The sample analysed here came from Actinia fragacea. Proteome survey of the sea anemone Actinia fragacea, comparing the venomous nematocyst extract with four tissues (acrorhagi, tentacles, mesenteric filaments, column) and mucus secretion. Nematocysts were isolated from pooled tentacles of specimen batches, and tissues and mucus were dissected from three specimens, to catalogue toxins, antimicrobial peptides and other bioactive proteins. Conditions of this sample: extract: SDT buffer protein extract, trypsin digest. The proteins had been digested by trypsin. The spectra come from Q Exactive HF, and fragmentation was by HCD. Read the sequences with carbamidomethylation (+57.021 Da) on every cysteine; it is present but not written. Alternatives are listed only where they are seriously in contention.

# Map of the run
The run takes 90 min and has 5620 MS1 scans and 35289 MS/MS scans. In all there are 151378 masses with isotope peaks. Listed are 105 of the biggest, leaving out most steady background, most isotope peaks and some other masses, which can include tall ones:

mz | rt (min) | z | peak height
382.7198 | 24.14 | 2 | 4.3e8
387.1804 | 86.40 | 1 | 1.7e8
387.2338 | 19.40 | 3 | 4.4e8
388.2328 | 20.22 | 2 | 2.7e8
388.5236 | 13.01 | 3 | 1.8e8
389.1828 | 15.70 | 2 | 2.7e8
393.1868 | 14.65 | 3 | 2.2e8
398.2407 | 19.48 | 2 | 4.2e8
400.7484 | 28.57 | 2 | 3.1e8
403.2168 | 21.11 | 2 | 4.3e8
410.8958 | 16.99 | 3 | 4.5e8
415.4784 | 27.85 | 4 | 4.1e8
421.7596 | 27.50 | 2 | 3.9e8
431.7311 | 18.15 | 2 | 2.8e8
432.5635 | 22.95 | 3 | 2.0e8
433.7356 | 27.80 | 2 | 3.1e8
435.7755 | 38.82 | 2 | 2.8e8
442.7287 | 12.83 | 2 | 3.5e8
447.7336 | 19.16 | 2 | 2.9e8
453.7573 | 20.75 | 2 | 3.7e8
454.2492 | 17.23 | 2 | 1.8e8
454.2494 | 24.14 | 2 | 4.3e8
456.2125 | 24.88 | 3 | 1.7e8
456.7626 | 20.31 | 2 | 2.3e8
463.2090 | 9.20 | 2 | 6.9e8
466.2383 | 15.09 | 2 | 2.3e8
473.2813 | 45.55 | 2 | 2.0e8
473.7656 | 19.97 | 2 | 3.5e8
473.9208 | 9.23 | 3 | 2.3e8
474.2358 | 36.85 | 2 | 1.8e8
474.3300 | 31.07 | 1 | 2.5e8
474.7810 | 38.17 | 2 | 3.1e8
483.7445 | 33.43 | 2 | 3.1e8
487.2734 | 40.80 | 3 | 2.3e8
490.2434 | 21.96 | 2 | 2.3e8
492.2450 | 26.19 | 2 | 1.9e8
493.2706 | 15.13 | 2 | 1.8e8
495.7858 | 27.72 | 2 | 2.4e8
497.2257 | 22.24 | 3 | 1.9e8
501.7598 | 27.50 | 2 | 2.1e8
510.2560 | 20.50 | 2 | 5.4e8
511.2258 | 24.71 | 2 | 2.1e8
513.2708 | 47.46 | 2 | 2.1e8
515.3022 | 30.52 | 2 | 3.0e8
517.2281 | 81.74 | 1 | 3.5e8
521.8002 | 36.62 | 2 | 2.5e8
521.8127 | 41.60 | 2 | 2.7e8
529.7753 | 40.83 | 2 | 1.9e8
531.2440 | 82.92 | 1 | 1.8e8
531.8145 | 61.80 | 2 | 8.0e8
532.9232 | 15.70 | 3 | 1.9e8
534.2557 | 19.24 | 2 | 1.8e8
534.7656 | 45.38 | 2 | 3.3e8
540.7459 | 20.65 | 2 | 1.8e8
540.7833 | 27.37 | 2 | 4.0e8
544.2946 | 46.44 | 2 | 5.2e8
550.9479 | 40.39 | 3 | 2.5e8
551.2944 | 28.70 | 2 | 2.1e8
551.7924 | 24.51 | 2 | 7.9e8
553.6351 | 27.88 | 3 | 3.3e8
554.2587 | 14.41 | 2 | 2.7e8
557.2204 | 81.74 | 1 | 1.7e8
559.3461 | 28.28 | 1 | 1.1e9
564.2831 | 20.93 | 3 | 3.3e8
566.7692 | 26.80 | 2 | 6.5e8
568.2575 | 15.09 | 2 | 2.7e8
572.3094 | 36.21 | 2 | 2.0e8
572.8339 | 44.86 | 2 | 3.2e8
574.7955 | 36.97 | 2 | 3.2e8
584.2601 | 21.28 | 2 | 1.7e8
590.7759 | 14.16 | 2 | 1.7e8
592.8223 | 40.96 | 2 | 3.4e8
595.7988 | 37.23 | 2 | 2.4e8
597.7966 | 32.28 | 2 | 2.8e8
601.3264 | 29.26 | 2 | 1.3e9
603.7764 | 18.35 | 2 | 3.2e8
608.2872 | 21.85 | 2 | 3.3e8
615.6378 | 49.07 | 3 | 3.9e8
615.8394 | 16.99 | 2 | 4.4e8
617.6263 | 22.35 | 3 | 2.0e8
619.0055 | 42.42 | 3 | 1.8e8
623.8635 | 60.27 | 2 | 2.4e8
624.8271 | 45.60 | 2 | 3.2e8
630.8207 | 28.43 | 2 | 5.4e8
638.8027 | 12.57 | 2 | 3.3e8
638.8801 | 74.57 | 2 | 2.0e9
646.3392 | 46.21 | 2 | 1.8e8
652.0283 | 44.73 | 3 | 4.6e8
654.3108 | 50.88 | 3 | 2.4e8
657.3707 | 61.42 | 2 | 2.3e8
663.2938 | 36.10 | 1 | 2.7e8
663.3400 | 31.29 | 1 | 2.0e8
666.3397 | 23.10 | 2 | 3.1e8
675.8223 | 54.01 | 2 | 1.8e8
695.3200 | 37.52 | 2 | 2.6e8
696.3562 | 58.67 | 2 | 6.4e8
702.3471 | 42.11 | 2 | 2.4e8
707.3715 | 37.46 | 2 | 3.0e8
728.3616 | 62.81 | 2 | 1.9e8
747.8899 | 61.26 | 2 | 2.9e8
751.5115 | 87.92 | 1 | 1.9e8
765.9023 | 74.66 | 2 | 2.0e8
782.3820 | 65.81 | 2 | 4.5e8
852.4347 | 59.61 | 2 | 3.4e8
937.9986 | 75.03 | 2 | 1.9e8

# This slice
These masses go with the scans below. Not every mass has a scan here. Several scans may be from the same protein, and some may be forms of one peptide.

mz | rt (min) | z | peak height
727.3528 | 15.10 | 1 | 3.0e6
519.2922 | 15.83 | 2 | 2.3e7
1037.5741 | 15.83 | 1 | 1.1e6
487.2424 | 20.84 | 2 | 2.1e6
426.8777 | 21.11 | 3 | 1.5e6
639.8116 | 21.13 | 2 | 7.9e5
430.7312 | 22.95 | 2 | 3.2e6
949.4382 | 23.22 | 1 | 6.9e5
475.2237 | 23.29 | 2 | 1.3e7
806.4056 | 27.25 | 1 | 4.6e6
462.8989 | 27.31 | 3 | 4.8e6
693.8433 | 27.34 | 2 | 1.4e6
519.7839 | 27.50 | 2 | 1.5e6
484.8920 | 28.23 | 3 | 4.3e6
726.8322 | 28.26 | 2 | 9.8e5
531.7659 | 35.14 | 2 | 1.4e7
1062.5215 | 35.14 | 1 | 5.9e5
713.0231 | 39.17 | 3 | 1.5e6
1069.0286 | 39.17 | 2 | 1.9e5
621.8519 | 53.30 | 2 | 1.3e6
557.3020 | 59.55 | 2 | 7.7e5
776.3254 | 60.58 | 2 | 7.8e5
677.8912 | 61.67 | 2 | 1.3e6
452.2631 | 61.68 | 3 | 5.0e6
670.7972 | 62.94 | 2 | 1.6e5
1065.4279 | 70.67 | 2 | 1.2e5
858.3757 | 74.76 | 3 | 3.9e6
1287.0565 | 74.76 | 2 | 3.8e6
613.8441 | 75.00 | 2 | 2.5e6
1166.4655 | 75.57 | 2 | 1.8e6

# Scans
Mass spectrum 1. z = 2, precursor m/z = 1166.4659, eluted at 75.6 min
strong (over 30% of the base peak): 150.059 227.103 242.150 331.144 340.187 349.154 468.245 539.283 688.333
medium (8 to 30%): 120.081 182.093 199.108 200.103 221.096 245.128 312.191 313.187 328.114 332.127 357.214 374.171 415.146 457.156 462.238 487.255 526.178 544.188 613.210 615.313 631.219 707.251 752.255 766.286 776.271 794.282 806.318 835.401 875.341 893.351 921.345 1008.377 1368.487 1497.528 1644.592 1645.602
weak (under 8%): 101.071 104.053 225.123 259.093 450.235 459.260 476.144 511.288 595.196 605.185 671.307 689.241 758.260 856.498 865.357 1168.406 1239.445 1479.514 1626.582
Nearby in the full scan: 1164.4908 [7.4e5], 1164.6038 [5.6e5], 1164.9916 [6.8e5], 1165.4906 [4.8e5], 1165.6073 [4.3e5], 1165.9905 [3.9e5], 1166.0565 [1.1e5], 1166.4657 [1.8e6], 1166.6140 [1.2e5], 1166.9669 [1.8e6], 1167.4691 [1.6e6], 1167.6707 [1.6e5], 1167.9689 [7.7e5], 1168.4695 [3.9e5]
Proposed peptides:
1. SPDDESYVDCAEEFPEIQAM - near certain
Protein: Myotrophin-like (LOC116294760, A0A6P8HS28, Actinia tenebrosa)
Fragment assignments: int PE (227.103), y(6) (688.333), int PEIQ (468.245), y(3)-H2O (331.144), int PEI (340.187), y(1) (150.059), int PEIQA (539.283), int IQ (242.150), y(3) (349.154), b(5) (544.188), imm(F) (120.081), b(8) (893.351), int PDDE (457.156), y(7) (835.401), b(7)-H2O (776.271), int EFP (374.171), int PE-CO (199.108), b(13) (1497.528), b(9) (1008.377), b(7) (794.282), int PDD (328.114), b(4) (415.146), b(6) (631.219), b(8)-H2O (875.341), int IQA (313.187), y(3)-NH3 (332.127), int QA (200.103), b(14) M+1 (1645.602), y(4) (462.238), b(14) (1644.592), b(5)-H2O (526.178), b(12) (1368.487), b(6)-H2O (613.210), int FP (245.128), y(2) (221.096), int PDDESY (707.251), a(7) (766.286), int FPEI (487.255), y(6)-NH3 (671.307), b(11) (1239.445), imm(Q) (101.071), int DCAE (476.144), b(10) (1168.406), int EE (259.093), imm(M) (104.053), a(8) (865.357), b(14)-H2O (1626.582), b(13)-H2O (1479.514)

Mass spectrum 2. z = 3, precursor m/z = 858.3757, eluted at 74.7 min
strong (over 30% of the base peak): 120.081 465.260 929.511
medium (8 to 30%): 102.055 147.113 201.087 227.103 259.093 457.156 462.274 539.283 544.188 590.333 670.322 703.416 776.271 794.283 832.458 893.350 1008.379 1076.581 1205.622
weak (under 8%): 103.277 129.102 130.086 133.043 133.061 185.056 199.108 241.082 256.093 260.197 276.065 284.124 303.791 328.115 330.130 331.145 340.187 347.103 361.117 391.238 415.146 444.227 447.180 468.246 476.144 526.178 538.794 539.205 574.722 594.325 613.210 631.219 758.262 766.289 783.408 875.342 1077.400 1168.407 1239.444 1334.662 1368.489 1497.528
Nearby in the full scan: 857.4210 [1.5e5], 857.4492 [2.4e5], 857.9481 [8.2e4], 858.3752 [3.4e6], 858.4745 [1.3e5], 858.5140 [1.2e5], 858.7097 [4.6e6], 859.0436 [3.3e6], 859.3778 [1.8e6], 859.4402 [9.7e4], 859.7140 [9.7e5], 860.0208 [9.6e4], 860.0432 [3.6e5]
Against scan 1, this peptide measures about 241.19 Da heavier. The peaks in common include that scan's b(6), b(7), b(8), b(9), b(10), b(11), b(12) and b(13). Moved by the same mass: scan 1's y(1) to 391.238 (y(3) here), y(2) to 462.274 (y(4) here), y(3) to 590.333 (y(5) here), y(4) to 703.416 (y(6) here), y(6) to 929.511 (y(8) here).
Proposed peptides:
1. SPDDESYVDCAEEFPEIQAMIK - near certain
Protein: Myotrophin-like (LOC116294760, A0A6P8HS28, Actinia tenebrosa)
Fragment assignments: y(8) (929.511), imm(F) (120.081), y(8)(2+) (465.260), y(9) (1076.581), b(8) (893.350), b(7) (794.283), imm(E) (102.055), int PEIQA (539.283), int PEIQAM (670.322), int PE (227.103), int EE (259.093), y(6) (703.416), b(9) (1008.379), b(5) (544.188), y(7) (832.458), y(10) (1205.622), b(7)-H2O (776.271), y(4) (462.274), int PDDE (457.156), y(5) (590.333), y(1) (147.113), int AE (201.087), imm(C(cam)) (133.043), int PEIQ (468.246), y(9)(2+) (538.794), int DC (276.065), b(11) (1239.444), int PEI (340.187), b(8)-H2O (875.342), y(11) (1334.662), b(6) (631.219), int AEE (330.130), int DCAE (476.144), b(10) (1168.407), b(13) (1497.528), int EE-H2O (241.082), b(12) (1368.489), int CAE (361.117), int PDD (328.115), int PE-CO (199.108), b(5)-H2O (526.178), y(2) (260.197), int IQAM (444.227), b(4) (415.146), b(6)-H2O (613.210), a(7) (766.289), y(1)-NH3 (130.086), y(3) (391.238), int DCA (347.103), int QAM (331.145), y(1)-H2O (129.102)

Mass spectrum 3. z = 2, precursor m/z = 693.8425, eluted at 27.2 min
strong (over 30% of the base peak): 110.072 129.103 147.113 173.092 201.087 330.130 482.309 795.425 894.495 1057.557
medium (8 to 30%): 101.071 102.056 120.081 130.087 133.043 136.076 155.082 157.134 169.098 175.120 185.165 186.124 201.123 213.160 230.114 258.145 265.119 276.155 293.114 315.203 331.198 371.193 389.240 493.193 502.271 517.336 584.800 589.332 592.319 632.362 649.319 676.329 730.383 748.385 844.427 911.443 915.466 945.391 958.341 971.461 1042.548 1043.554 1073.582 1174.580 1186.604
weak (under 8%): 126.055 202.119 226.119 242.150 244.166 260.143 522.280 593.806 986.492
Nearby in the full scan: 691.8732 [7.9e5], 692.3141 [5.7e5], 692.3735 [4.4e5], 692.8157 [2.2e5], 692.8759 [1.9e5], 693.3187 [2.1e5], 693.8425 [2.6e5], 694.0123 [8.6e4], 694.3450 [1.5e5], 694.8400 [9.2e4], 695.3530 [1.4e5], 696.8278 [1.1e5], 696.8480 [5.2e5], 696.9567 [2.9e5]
Proposed peptides:
1. AEEYVYDKLEK - near certain
Protein: Endophilin-B1-like isoform X1 (LOC116304926, A0A6P8IU63, Actinia tenebrosa)
Fragment assignments: b(2) (201.087), y(1)-H2O (129.103), a(2) (173.092), y(6) (795.425), y(1) (147.113), y(7) (894.495), b(3) (330.130), y(8) (1057.557), imm(E) (102.056), imm(Y) (136.076), y(1)-NH3 (130.087), y(9) (1186.604), y(5) (632.362), int EY-CO (265.119), y(4) (517.336), int EY (293.114), y(9)-H2O(2+) (584.800), b(4) (493.193), y(2)-H2O (258.145), y(10)-H2O(2+) (649.319), y(2) (276.155), y(3) (389.240), y(9)(2+) (593.806)

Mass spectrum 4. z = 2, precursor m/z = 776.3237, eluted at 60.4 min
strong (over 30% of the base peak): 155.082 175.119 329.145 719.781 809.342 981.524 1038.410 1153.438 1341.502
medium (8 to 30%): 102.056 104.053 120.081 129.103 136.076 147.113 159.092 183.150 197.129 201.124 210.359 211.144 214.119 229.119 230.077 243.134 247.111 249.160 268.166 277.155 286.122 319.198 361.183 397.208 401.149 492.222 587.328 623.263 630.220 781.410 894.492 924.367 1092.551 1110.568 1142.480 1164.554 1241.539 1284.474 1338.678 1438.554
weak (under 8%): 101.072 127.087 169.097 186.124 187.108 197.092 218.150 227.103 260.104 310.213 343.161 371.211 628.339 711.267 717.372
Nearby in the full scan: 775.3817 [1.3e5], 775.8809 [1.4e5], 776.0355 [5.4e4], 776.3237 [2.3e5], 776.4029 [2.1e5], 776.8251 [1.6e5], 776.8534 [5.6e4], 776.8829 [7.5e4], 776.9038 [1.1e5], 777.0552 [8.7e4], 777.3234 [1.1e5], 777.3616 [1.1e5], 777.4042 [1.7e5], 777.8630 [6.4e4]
Proposed peptides:
1. LPGMDNDWMMGER - near certain
Protein: Endophilin-B1-like isoform X1 (LOC116304926, A0A6P8IU63, Actinia tenebrosa)
Fragment assignments: y(12)(2+) (719.781), y(11) (1341.502), y(6) (809.342), y(9) (1153.438), y(8) (1038.410), y(1) (175.119), int PG (155.082), int PGMD (401.149), a(2) (183.150), y(5) (623.263), y(4) (492.222), y(3) (361.183), y(7) (924.367), b(2) (211.144), y(10) (1284.474), y(12) (1438.554), int DN (230.077), b(3) (268.166), imm(M) (104.053), int PGMDND (630.220), int PGM (286.122), imm(E) (102.056), imm(W) (159.092), y(12)-NH3(2+) (711.267), int PG-CO (127.087)

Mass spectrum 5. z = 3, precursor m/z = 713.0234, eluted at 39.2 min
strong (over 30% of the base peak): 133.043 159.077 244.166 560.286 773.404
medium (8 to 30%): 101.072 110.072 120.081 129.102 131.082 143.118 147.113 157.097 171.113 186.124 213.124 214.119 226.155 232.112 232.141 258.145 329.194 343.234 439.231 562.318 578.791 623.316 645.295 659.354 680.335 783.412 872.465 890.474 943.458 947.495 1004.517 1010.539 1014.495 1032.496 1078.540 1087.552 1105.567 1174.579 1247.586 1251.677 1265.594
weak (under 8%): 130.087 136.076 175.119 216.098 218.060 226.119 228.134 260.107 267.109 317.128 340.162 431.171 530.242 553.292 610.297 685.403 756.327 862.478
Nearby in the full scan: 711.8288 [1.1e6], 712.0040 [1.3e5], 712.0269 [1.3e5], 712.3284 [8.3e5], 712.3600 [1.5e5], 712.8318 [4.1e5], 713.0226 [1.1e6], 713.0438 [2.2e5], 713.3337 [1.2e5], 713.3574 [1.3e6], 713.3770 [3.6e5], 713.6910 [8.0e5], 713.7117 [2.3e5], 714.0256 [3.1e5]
Proposed peptides:
1. SAVVEHGPLGGTCVNVGCVPK - near certain
Protein: Glutathione reductase (LOC116289952, A0A6P8HCF5, Actinia tenebrosa)
Fragment assignments: y(2) (244.166), y(5) (560.286), y(7) (773.404), imm(C(cam)) (133.043), b(2) (159.077), b(9) (890.474), y(8) (872.465), a(2) (131.082), y(6) (659.354), b(3) (258.145), y(1)-H2O (129.102), b(7) (680.335), y(1) (147.113), b(12)-H2O (1087.552), b(11) (1004.517), y(2)-H2O (226.155), int VN (214.119), y(9) (1032.496), int CV-CO (232.112), b(10) (947.495), b(12) (1105.567), int VN-CO (186.124), imm(H) (110.072), b(13) (1265.594), int AV (171.113), b(6) (623.316), int AV-CO (143.118), y(3) (343.234), int VG (157.097), y(12) (1247.586), a(9) (862.478), int GGT (216.098), int GC (218.060), y(1)-NH3 (130.087), int EH (267.109), int NVGC (431.171), int VGC (317.128), int LGG (228.134), int CV (260.107)

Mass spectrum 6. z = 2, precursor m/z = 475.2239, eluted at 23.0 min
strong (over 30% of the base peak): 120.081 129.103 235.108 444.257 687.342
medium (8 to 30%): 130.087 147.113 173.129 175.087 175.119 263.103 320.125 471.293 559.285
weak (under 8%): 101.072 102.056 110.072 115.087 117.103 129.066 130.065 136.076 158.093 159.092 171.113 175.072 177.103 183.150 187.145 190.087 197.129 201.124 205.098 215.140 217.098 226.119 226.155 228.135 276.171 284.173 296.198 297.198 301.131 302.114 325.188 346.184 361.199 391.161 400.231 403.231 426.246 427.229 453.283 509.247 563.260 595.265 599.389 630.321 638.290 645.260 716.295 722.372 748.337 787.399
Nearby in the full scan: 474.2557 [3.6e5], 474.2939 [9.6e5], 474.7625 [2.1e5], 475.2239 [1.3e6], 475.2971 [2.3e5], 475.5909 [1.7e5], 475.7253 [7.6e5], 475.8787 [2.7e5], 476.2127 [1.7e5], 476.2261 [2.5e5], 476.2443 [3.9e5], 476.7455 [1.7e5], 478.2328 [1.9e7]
Proposed peptides:
1. DFGADPTAR - near certain
Protein: Myotrophin-like (LOC116294760, A0A6P8HS28, Actinia tenebrosa)
Fragment assignments: a(2) (235.108), y(4) (444.257), y(7) (687.342), imm(F) (120.081), y(1) (175.119), b(2) (263.103), b(3) (320.125), y(5) (559.285), y(6) (630.321), y(4)-NH3 (427.229), int GA-CO (101.072), int FG-CO (177.103), y(1)-NH3 (158.093), y(4)-H2O (426.246), b(3)-H2O (302.114), int GA (129.066), int FG (205.098), b(4) (391.161)

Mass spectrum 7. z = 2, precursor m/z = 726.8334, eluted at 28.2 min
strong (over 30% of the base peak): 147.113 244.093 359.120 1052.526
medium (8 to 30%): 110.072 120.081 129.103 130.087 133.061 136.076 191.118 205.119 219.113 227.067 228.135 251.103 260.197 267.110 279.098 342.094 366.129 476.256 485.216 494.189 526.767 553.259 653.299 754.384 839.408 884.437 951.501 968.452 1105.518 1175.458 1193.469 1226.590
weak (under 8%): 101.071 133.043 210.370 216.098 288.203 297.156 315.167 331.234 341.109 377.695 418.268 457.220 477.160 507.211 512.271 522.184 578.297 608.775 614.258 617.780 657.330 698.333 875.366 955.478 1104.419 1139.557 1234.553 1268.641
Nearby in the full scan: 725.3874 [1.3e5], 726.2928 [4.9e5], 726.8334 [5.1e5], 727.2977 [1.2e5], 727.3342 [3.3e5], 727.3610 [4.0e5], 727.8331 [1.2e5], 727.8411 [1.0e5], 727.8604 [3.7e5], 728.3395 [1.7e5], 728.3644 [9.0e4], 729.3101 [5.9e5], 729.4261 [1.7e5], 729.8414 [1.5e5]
Proposed peptides:
1. FAEHENFCSAIK - near certain
Protein: Myotrophin-like (LOC116294760, A0A6P8HS28, Actinia tenebrosa)
Fragment assignments: y(1) (147.113), y(9)(2+) (553.259), imm(F) (120.081), y(8) (968.452), imm(H) (110.072), y(1)-H2O (129.103), y(1)-NH3 (130.087), b(2) (219.113), y(7) (839.408), b(10) (1193.469), a(2) (191.118), y(2) (260.197), y(11)(2+) (653.299), y(9) (1105.518), b(10)-H2O (1175.458), b(4) (485.216), b(5) (614.258), imm(C(cam)) (133.043), y(10)-H2O(2+) (608.775), a(4) (457.220), b(7) (875.366), y(10)(2+) (617.780), y(4) (418.268), b(9)-H2O (1104.419), y(3) (331.234), y(5) (578.297), y(10) (1234.553)

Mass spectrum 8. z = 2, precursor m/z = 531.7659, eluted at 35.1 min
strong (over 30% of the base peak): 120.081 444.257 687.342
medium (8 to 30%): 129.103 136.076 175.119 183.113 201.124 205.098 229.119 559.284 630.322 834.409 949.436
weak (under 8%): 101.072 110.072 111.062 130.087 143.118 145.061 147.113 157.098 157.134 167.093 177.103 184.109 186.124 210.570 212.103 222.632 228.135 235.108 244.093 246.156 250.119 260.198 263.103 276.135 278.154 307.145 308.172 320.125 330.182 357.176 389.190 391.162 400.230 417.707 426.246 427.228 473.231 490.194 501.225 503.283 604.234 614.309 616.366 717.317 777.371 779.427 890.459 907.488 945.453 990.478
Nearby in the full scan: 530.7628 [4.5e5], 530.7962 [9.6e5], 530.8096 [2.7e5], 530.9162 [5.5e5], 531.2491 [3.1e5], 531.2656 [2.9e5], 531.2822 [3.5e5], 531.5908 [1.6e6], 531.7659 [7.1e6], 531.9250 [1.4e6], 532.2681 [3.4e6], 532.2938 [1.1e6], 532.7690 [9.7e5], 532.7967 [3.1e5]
Against scan 6, this peptide measures about 113.08 Da heavier. Shared peaks include that scan's y(1), y(4), y(5), y(6) and y(7).
Proposed peptides:
1. LDFGADPTAR - near certain
Protein: Myotrophin-like (LOC116294760, A0A6P8HS28, Actinia tenebrosa)
Fragment assignments: y(4) (444.257), imm(F) (120.081), y(7) (687.342), y(8) (834.409), b(2) (229.119), a(2) (201.124), y(9) (949.436), y(5) (559.284), int FG (205.098), y(6) (630.322), y(1) (175.119), int DF-CO (235.108), int DFGA (391.162), y(4)-NH3 (427.228), int DFG (320.125), int FGA (276.135), int FG-CO (177.103), int DF (263.103), y(4)-H2O (426.246), int GAD (244.093), y(8)(2+) (417.707), y(2) (246.156)

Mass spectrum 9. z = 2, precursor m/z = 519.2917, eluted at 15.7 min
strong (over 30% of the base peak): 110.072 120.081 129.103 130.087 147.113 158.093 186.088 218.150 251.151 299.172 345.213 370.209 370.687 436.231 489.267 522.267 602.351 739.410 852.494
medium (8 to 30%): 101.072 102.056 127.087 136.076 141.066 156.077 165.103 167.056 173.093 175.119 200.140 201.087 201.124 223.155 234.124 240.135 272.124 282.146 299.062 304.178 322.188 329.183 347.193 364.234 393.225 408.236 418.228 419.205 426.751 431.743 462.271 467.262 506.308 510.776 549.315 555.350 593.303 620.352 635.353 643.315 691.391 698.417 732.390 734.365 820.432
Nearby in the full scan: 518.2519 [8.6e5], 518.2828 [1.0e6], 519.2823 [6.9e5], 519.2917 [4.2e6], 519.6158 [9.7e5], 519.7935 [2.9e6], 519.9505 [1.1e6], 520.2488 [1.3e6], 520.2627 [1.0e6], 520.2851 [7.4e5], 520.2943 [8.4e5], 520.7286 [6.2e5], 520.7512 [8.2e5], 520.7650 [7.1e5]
Proposed peptides:
1. NALHLAAEAK - near certain
Protein: Myotrophin-like (LOC116294760, A0A6P8HS28, Actinia tenebrosa)
Fragment assignments: y(1)-H2O (129.103), imm(H) (110.072), y(2) (218.150), b(2) (186.088), y(7) (739.410), y(6) (602.351), y(1) (147.113), a(2) (158.093), y(7)(2+) (370.209), y(5) (489.267), y(1)-NH3 (130.087), int LH (251.151), b(4) (436.231), b(3) (299.172), y(8) (852.494), b(5) (549.315), b(6) (620.352), y(2)-H2O (200.140), b(8) (820.432), imm(E) (102.056), y(8)(2+) (426.751), y(4) (418.228), b(7) (691.391), int LH-CO (223.155), precursor-NH3(2+) (510.776), int AE (201.087), int HLAA (393.225), int ALH (322.188), y(2)-NH3 (201.124), int AE-CO (173.093), a(4) (408.236), int LHL (364.234), y(3)-H2O (329.183), y(9)(2+) (462.271), b(3)-NH3 (282.146), b(4)-NH3 (419.205), y(3) (347.193), int AAE (272.124)

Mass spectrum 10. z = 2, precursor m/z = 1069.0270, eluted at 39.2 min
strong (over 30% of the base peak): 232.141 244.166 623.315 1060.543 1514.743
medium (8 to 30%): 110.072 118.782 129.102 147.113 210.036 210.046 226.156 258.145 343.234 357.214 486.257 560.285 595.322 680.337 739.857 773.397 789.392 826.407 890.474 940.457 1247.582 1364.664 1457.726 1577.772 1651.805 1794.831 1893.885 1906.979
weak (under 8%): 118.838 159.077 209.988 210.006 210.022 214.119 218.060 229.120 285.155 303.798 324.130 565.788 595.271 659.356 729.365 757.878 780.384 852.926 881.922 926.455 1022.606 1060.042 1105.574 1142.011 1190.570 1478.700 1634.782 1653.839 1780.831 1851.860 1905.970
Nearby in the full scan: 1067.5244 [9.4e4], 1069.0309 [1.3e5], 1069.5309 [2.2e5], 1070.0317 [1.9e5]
Same neutral mass as scan 5, at another charge and at about the same time. The peaks in common include scan 5's b(12), y(1), y(2), y(3), y(5), y(6), y(7) and y(12).
Proposed peptides:
1. SAVVEHGPLGGTCVNVGCVPK - very likely
Protein: Glutathione reductase (LOC116289952, A0A6P8HCF5, Actinia tenebrosa)
Fragment assignments: y(2) (244.166), y(15) (1514.743), b(6) (623.315), y(16)(2+) (826.407), b(3) (258.145), y(14) (1457.726), b(19) (1893.885), y(5) (560.285), b(7) (680.337), a(6) (595.322), y(3) (343.234), b(14) (1364.664), b(15)(2+) (739.857), y(12) (1247.582), y(16) (1651.805), b(9) (890.474), imm(H) (110.072), y(18)(2+) (940.457), y(1)-H2O (129.102), y(2)-H2O (226.156), b(16) (1577.772), b(16)(2+) (789.392), y(7) (773.397), b(18) (1794.831), b(4) (357.214), y(1) (147.113), b(5) (486.257), b(15) (1478.700), y(6) (659.356), b(16)-H2O(2+) (780.384), b(17) (1634.782), y(11) (1190.570), int VN (214.119), y(17) (1780.831), b(12) (1105.574), y(17)-H2O(2+) (881.922), int GC (218.060), y(15)(2+) (757.878), int EHG (324.130), b(2) (159.077), int VE (229.120), y(14)(2+) (729.365)

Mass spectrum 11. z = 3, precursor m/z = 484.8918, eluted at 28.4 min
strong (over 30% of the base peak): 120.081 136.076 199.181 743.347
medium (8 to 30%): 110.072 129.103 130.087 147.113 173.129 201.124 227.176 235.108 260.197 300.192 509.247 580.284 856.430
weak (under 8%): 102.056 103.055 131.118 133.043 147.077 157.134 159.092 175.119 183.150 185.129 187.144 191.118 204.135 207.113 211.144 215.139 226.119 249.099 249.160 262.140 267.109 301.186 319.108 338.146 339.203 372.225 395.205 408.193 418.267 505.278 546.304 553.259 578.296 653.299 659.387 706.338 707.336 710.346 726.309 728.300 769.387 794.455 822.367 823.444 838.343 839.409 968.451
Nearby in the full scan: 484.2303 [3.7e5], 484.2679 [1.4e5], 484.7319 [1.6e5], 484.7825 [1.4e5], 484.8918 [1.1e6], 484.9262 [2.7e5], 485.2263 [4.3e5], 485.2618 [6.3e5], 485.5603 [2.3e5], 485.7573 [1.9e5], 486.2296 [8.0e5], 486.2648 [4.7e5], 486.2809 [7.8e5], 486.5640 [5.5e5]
Same neutral mass as scan 7, at another charge and at about the same time. Recurring here: that scan's y(1), y(2), y(4), y(5), y(7), y(8), y(9)(2+) and y(11)(2+).
Proposed peptides:
1. FAEHENFCSAIK - near certain
Protein: Myotrophin-like (LOC116294760, A0A6P8HS28, Actinia tenebrosa)
Fragment assignments: imm(F) (120.081), y(1) (147.113), y(1)-H2O (129.103), y(1)-NH3 (130.087), imm(H) (110.072), y(4)-NH3(2+) (201.124), y(2) (260.197), a(2) (191.118), y(9)(2+) (553.259), y(4) (418.267), y(8) (968.451), b(6) (728.300), y(5) (578.296), imm(C(cam)) (133.043), y(11)(2+) (653.299), imm(E) (102.056), y(7) (839.409), int AEH (338.146), int CSA (319.108)
Apparently also in the isolation window: ILYANYGR (2+, m/z 485.26): y(1) (175.119), b(2) (227.176), y(3) (395.205), y(4) (509.247), y(5) (580.284), y(6) (743.347), y(7) (856.430)

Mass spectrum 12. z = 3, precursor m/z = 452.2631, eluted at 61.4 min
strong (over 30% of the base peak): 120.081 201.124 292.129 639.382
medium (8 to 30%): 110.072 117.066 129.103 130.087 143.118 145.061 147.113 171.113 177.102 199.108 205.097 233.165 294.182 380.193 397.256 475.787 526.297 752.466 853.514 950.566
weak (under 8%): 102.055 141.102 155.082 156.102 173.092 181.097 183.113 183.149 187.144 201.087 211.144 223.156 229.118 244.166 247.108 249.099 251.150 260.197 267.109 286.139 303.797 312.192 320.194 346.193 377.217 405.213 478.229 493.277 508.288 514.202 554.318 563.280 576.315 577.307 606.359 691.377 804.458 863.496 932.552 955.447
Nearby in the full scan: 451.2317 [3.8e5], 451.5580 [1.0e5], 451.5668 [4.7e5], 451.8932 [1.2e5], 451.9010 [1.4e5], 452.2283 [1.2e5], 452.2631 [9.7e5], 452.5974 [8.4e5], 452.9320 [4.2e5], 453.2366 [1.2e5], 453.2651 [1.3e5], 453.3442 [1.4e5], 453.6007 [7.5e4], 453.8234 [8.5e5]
Proposed peptides:
1. SGFLPTIIEHLK - near certain
Protein: Myotrophin-like (LOC116294760, A0A6P8HS28, Actinia tenebrosa)
Fragment assignments: imm(F) (120.081), b(3) (292.129), y(5) (639.382), y(8)(2+) (475.787), y(7) (853.514), y(6) (752.466), int PT-CO (171.113), y(8) (950.566), a(2) (117.066), y(1) (147.113), int PT (199.108), int IEH (380.193), y(3) (397.256), b(2) (145.061), y(4) (526.297), y(1)-H2O (129.103), imm(H) (110.072), int LPT-H2O (294.182), int GF (205.097), y(1)-NH3 (130.087), int GF-CO (177.102), int EH (267.109), int IIEH (493.277), b(4) (405.213), int PT-H2O (181.097), y(2) (260.197), int HL (251.150), int PTIIEH (691.377), int LPT (312.192), imm(E) (102.055), y(4)-H2O (508.288), y(5)(2+) (320.194), int LP-CO (183.149), int LP (211.144), a(4) (377.217), y(8)-H2O (932.552), int HL-CO (223.156), int EH-H2O (249.099), int PTIIE (554.318)

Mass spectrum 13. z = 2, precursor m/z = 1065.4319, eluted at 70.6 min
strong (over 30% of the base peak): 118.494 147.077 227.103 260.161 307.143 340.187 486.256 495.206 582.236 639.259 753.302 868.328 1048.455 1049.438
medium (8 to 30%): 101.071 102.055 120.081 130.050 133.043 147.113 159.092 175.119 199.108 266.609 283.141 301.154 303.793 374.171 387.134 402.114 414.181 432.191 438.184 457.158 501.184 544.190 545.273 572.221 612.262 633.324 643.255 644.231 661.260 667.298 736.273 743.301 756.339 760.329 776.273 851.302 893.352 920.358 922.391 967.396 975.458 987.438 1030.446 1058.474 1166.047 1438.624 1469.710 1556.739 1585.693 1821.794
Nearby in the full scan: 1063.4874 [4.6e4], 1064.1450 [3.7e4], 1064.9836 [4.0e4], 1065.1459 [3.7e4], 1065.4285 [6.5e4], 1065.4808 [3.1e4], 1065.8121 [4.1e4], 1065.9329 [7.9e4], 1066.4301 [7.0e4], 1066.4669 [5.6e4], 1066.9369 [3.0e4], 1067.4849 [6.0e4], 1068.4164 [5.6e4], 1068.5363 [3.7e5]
Against scan 1, this peptide measures about 202.07 Da lighter. The peaks in common include scan 1's b(5) and b(8). Moved by the same mass: that scan's y(6) to 486.256 (y(4) here), y(7) to 633.324 (y(5) here).
Proposed peptides:
1. SPDDESYVDCAEEFPEIQ - very likely
Protein: Myotrophin-like (LOC116294760, A0A6P8HS28, Actinia tenebrosa)
Fragment assignments: y(4) (486.256), y(2) (260.161), y(1) (147.077), imm(F) (120.081), b(8) (893.352), y(5) (633.324), b(5) (544.190), y(1)-NH3 (130.050), imm(Q) (101.071), imm(C(cam)) (133.043), b(7)-H2O (776.273), imm(E) (102.055)

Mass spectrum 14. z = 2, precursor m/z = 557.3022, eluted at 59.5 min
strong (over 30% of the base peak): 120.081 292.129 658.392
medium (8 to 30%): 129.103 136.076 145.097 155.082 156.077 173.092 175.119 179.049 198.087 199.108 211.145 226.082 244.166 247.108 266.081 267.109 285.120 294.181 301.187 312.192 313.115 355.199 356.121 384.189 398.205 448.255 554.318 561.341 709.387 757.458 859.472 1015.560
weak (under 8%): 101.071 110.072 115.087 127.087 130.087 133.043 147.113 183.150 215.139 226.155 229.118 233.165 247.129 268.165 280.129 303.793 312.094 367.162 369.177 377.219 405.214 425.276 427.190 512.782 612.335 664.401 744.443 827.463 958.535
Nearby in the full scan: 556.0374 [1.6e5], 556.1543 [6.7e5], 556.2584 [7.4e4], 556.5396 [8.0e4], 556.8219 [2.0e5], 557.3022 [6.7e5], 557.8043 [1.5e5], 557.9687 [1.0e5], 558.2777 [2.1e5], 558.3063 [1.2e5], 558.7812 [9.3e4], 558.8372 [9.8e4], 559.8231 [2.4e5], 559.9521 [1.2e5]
Against scan 12, the neutral mass is about 241.18 Da lighter. Shared peaks include that scan's b(3) and b(4). Moved by the same mass: scan 12's y(3) to 156.077 (y(1) here), y(4) to 285.120 (y(2) here), y(5) to 398.205 (y(3) here), y(7) to 612.335 (y(5) here), y(8) to 709.387 (y(6) here).
Proposed peptides:
1. SGFLPTIIEH - near certain
Protein: Myotrophin-like (LOC116294760, A0A6P8HS28, Actinia tenebrosa)
Fragment assignments: imm(F) (120.081), b(3) (292.129), y(6) (709.387), y(2) (285.120), y(1) (156.077), int LPT (312.192), y(2)-H2O (267.109), y(6)(2+) (355.199), y(3) (398.205), int LPT-H2O (294.181), int PTIIE (554.318), int LPTI (425.276), imm(H) (110.072), y(5) (612.335), b(4) (405.214), a(4) (377.219)

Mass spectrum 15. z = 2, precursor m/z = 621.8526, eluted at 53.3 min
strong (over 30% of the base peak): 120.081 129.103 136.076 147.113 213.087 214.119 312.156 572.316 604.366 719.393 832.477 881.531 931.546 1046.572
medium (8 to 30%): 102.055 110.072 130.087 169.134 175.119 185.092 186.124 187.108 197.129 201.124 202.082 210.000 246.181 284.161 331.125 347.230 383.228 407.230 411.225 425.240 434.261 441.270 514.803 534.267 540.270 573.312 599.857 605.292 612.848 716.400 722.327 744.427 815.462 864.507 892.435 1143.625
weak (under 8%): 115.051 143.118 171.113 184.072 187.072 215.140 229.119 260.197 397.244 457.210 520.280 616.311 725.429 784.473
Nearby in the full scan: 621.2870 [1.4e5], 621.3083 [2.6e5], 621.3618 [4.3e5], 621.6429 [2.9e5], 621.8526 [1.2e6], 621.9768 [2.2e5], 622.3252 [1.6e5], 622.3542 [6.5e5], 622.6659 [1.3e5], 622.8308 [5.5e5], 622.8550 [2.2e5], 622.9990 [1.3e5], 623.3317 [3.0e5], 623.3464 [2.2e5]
Proposed peptides:
1. VPDVLDGISTVK - near certain
Protein: Coactosin-like protein (LOC116291949, A0A6P8HQV9, Actinia tenebrosa)
Fragment assignments: int PD (213.087), b(3) (312.156), y(8) (832.477), y(10) (1046.572), y(7) (719.393), y(11)(2+) (572.316), y(1)-H2O (129.103), y(6) (604.366), y(9) (931.546), y(1) (147.113), y(4) (434.261), int PD-CO (185.092), a(2) (169.134), b(2) (197.129), y(1)-NH3 (130.087), y(11) (1143.625), a(4) (383.228), int IS (201.124), int PDVLD (540.270), precursor-H2O(2+) (612.848), y(3) (347.230), int PDVL (425.240), y(2) (246.181), a(3) (284.161), b(4) (411.225), int GI (171.113), int LD (229.119), int GI-CO (143.118)

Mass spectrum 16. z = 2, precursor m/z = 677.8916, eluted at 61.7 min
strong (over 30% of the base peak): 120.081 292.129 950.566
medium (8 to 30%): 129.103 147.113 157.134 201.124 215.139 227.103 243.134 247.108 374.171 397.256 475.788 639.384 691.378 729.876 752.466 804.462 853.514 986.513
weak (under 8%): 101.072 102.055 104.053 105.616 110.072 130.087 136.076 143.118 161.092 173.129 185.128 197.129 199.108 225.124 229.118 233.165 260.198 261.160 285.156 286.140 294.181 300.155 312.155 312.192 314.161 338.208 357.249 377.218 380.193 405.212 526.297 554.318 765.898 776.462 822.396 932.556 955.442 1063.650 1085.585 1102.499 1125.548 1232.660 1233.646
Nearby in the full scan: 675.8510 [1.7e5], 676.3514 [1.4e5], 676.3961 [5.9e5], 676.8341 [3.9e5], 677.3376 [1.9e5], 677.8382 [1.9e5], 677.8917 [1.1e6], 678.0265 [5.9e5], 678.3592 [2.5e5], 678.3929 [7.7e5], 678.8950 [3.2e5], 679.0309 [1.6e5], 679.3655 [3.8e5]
The same neutral mass as scan 12, at another charge and at about the same time. Shared peaks include scan 12's y(2), y(3), y(4), y(5), y(6), y(7), y(8) and y(8)(2+).
Proposed peptides:
1. SGFLPTIIEHLK - near certain
Protein: Myotrophin-like (LOC116294760, A0A6P8HS28, Actinia tenebrosa)
Fragment assignments: imm(F) (120.081), y(8) (950.566), b(3) (292.129), int TI (215.139), y(8)(2+) (475.788), int PTIIEH (691.378), y(3) (397.256), y(7) (853.514), y(5) (639.384), y(1) (147.113), int IE (243.134), y(1)-H2O (129.103), y(6) (752.466), int TI-H2O (197.129), y(8)-H2O (932.556), int PT (199.108), y(4) (526.297), int FL (261.160), int LPT-H2O (294.181), int FL-CO (233.165), y(9) (1063.650), a(4) (377.218), int PTIIE (554.318), imm(E) (102.055), y(1)-NH3 (130.087), int IEH (380.193), y(2) (260.198), b(4) (405.212), imm(H) (110.072), int LPT (312.192), int IE-H2O (225.124)

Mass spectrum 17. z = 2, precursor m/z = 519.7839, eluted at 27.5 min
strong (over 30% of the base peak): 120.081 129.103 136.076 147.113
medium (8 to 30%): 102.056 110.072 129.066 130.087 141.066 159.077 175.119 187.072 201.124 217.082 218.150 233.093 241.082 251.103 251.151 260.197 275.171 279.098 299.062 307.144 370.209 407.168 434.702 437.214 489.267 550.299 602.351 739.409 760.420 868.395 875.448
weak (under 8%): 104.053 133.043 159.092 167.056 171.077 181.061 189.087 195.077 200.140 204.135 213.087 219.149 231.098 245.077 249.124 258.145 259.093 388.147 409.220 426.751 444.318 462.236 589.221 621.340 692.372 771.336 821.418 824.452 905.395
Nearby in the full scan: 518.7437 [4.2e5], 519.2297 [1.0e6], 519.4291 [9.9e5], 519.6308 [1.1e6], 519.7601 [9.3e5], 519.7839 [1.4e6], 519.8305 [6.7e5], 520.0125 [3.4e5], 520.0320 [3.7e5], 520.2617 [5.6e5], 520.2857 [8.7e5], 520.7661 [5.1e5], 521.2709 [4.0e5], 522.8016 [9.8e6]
Against scan 9, this peptide measures about 0.98 Da heavier. Shared peaks include that scan's y(1), y(2), y(5), y(6), y(7), y(7)(2+) and y(8)(2+). Moved by the same mass: scan 9's b(2) to 187.072, b(4) to 437.214, b(5) to 550.299, b(6) to 621.340, b(7) to 692.372.
Proposed peptides:
1. N[+0.9840]ALHLAAEAK - near certain
Protein: Myotrophin-like (LOC116294760, A0A6P8HS28, Actinia tenebrosa)
Fragment assignments: y(1)-H2O (129.103), y(1) (147.113), imm(H) (110.072), imm(E) (102.056), y(1)-NH3 (130.087), y(2) (218.150), b(2) (187.072), y(6) (602.351), a(2) (159.077), y(7)(2+) (370.209), y(5) (489.267), y(7) (739.409), b(4) (437.214), b(5) (550.299), y(2)-NH3 (201.124), b(8) (821.418), b(7) (692.372), a(4) (409.220), y(8)(2+) (426.751), b(6) (621.340), y(2)-H2O (200.140)

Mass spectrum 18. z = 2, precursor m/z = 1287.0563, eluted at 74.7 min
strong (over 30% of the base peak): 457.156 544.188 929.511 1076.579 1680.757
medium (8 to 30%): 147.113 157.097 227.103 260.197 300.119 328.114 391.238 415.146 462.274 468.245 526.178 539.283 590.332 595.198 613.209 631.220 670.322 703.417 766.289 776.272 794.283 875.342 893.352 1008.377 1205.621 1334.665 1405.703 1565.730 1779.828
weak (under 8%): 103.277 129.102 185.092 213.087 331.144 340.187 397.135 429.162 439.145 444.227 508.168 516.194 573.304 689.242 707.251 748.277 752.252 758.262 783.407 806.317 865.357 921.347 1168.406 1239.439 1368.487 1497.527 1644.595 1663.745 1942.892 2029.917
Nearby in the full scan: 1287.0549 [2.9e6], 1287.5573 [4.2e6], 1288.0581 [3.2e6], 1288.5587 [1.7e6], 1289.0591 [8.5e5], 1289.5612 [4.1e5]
The same neutral mass as scan 2, in a different charge state and at about the same time. Shared peaks include that scan's y(3), y(4), y(5), y(6), y(8), y(9), y(10) and y(11).
Proposed peptides:
1. SPDDESYVDCAEEFPEIQAMIK - near certain
Protein: Myotrophin-like (LOC116294760, A0A6P8HS28, Actinia tenebrosa)
Fragment assignments: y(8) (929.511), y(14) (1680.757), y(9) (1076.579), b(5) (544.188), int PDDE (457.156), y(5) (590.332), b(4) (415.146), y(4) (462.274), b(7)-H2O (776.272), y(11) (1334.665), b(6) (631.220), y(10) (1205.621), int PDD (328.114), y(15) (1779.828), y(13) (1565.730), y(6) (703.417), b(7) (794.283), b(5)-H2O (526.178), b(6)-H2O (613.209), y(12) (1405.703), b(8) (893.352), b(9) (1008.377), a(7) (766.289), int PEIQAM (670.322), y(3) (391.238), b(8)-H2O (875.342), int PEIQ (468.245), y(2) (260.197), int PEIQA (539.283), b(3) (300.119), y(1) (147.113), a(2) (157.097), int PE (227.103), int PDDESY (707.251), b(14) (1644.595), y(5)-NH3 (573.304), b(13) (1497.527), int PEI (340.187), a(5) (516.194), int PD (213.087), b(2) (185.092), y(16) (1942.892), a(8) (865.357), b(10) (1168.406), y(17) (2029.917), int IQAM (444.227), b(11) (1239.439), b(12) (1368.487), y(14)-NH3 (1663.745), int QAM (331.144), y(1)-H2O (129.102), b(4)-H2O (397.135)

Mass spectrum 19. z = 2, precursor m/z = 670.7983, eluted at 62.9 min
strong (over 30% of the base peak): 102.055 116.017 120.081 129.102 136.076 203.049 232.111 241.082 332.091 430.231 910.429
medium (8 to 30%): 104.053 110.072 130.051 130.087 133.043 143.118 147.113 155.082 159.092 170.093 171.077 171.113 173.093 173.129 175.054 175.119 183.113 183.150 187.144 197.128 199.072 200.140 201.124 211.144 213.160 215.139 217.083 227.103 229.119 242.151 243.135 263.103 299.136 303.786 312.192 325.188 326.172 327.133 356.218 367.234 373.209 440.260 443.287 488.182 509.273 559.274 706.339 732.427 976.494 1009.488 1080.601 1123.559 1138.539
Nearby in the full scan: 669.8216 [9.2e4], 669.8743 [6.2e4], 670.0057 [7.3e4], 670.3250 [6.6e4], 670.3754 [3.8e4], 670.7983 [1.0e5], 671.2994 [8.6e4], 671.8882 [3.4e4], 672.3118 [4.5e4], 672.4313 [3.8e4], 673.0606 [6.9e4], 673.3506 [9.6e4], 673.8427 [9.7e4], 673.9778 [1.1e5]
Proposed peptides:
1. [+42.0106]-CEVGFFEGPEK - near certain
Protein: S-adenosylmethionine decarboxylase proenzyme (LOC116300947, A0A6P8IGH4, Actinia tenebrosa)
Fragment assignments: b(1) (203.049), imm(F) (120.081), y(8) (910.429), y(4) (430.231), b(2) (332.091), y(1)-H2O (129.102), imm(E) (102.055), a(1) (175.054), y(1) (147.113), y(6) (706.339), y(10) (1138.539), y(3) (373.209), y(5) (559.274), y(1)-NH3 (130.087), b(4) (488.182), imm(C(cam)) (133.043)

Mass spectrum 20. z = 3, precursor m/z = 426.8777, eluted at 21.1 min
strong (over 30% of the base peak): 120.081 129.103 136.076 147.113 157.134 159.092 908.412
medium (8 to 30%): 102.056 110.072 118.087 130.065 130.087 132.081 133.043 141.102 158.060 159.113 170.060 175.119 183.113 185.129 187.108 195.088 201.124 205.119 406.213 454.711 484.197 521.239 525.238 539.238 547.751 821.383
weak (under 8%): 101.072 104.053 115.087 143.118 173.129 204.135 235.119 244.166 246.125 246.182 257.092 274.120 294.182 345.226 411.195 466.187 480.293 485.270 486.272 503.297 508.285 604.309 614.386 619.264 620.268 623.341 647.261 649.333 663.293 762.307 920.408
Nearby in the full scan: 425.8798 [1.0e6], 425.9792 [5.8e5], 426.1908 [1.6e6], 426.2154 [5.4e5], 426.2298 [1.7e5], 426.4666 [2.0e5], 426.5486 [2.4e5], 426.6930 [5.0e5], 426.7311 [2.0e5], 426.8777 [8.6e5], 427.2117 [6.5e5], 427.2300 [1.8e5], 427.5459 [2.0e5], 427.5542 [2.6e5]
Proposed peptides:
1. AIWSGDKDCVK - near certain
Protein: Myotrophin-like (LOC116294760, A0A6P8HS28, Actinia tenebrosa)
Fragment assignments: a(2) (157.134), imm(W) (159.092), y(1)-H2O (129.103), y(1) (147.113), y(8) (908.412), y(1)-NH3 (130.087), y(8)(2+) (454.711), y(7) (821.383), y(9)(2+) (547.751), b(2) (185.129), y(9)-NH3(2+) (539.238), y(4) (521.239), y(3) (406.213), imm(C(cam)) (133.043), y(5) (649.333), y(7)(2+) (411.195), y(2) (246.182)

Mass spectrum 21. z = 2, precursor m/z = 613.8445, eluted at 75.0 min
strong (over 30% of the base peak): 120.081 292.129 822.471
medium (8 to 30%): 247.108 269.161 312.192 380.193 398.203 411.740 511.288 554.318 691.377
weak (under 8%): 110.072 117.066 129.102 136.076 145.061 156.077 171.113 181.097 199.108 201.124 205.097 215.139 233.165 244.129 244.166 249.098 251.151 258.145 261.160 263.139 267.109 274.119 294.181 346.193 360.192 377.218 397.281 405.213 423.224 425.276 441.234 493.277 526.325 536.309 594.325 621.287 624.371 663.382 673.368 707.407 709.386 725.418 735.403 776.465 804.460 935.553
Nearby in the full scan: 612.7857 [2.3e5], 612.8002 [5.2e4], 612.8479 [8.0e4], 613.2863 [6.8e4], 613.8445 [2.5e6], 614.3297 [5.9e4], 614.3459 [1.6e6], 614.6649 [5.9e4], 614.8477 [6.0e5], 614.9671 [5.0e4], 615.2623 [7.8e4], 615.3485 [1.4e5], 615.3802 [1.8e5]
Relative to scan 14, this peptide measures about 113.08 Da heavier. Recurring here: that scan's b(3) and b(4). Moved by the same mass: that scan's y(1) to 269.161 (y(2) here), y(2) to 398.203 (y(3) here), y(3) to 511.288 (y(4) here), y(5) to 725.418 (y(6) here), y(6) to 822.471 (y(7) here).
Proposed peptides:
1. SGFLPTIIEHL - near certain
Protein: Myotrophin-like (LOC116294760, A0A6P8HS28, Actinia tenebrosa)
Fragment assignments: imm(F) (120.081), b(3) (292.129), y(7) (822.471), y(2) (269.161), y(7)(2+) (411.740), y(3) (398.203), int PTIIEH (691.377), y(4) (511.288), int PTIIE (554.318), int LPT (312.192), y(3)-H2O (380.193), y(6) (725.418), y(7)-H2O (804.460), y(5) (624.371), imm(H) (110.072), int LPTI (425.276), int LPT-H2O (294.181), int FL-CO (233.165), int PT (199.108), y(8) (935.553), int EH (267.109), b(4) (405.213), a(4) (377.218), b(2) (145.061), int PT-H2O (181.097), y(2)-H2O (251.151), int PT-CO (171.113), y(4)-H2O (493.277), int EH-H2O (249.098), y(6)-H2O (707.407), int GF (205.097), a(2) (117.066), int FL (261.160), int TI (215.139), b(3)-H2O (274.119)

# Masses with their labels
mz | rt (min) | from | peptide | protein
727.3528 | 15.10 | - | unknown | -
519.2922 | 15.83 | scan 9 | NALHLAAEAK | Myotrophin-like (A0A6P8HS28)
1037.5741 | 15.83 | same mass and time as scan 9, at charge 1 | NALHLAAEAK | Myotrophin-like (A0A6P8HS28)
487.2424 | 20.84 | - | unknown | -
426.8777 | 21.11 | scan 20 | AIWSGDKDCVK | Myotrophin-like (A0A6P8HS28)
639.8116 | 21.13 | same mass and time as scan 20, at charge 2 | AIWSGDKDCVK | Myotrophin-like (A0A6P8HS28)
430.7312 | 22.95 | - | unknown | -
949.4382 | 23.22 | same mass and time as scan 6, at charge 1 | DFGADPTAR | Myotrophin-like (A0A6P8HS28)
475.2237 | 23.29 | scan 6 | DFGADPTAR | Myotrophin-like (A0A6P8HS28)
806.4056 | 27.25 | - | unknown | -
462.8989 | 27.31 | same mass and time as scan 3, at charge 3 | AEEYVYDKLEK | Endophilin-B1-like isoform X1 (A0A6P8IU63)
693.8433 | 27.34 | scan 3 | AEEYVYDKLEK | Endophilin-B1-like isoform X1 (A0A6P8IU63)
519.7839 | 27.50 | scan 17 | N[+0.9840]ALHLAAEAK | Myotrophin-like (A0A6P8HS28)
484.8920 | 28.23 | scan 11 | FAEHENFCSAIK | Myotrophin-like (A0A6P8HS28)
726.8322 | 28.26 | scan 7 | FAEHENFCSAIK | Myotrophin-like (A0A6P8HS28)
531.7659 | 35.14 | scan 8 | LDFGADPTAR | Myotrophin-like (A0A6P8HS28)
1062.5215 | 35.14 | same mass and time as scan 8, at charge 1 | LDFGADPTAR | Myotrophin-like (A0A6P8HS28)
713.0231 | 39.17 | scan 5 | SAVVEHGPLGGTCVNVGCVPK | Glutathione reductase (A0A6P8HCF5)
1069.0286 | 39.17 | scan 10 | SAVVEHGPLGGTCVNVGCVPK | Glutathione reductase (A0A6P8HCF5)
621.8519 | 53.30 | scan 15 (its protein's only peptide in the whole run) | VPDVLDGISTVK | Coactosin-like protein (A0A6P8HQV9) (rests on one peptide)
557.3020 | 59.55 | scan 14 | SGFLPTIIEH | Myotrophin-like (A0A6P8HS28)
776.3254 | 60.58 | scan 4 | LPGMDNDWMMGER | Endophilin-B1-like isoform X1 (A0A6P8IU63)
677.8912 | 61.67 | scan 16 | SGFLPTIIEHLK | Myotrophin-like (A0A6P8HS28)
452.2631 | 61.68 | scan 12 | SGFLPTIIEHLK | Myotrophin-like (A0A6P8HS28)
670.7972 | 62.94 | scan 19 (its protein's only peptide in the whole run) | [+42.0106]-CEVGFFEGPEK | S-adenosylmethionine decarboxylase proenzyme (A0A6P8IGH4) (rests on one peptide)
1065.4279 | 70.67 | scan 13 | SPDDESYVDCAEEFPEIQ | Myotrophin-like (A0A6P8HS28)
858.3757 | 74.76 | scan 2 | SPDDESYVDCAEEFPEIQAMIK | Myotrophin-like (A0A6P8HS28)
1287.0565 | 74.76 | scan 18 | SPDDESYVDCAEEFPEIQAMIK | Myotrophin-like (A0A6P8HS28)
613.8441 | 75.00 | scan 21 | SGFLPTIIEHL | Myotrophin-like (A0A6P8HS28)
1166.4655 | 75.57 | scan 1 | SPDDESYVDCAEEFPEIQAM | Myotrophin-like (A0A6P8HS28)

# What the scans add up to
- Scans 1, 2, 6, 7, 8, 9, 11, 12, 13, 14, 16, 17, 18, 20 and 21: 11 peptides of Myotrophin-like (LOC116294760, A0A6P8HS28, Actinia tenebrosa). These scans cover residues 8-31, 46-55, 84-94 and 97-128 of its 134 residues.
- Scans 3 and 4: 2 peptides of Endophilin-B1-like isoform X1 (LOC116304926, A0A6P8IU63, Actinia tenebrosa). These scans cover residues 87-97 and 353-365 of its 381 residues.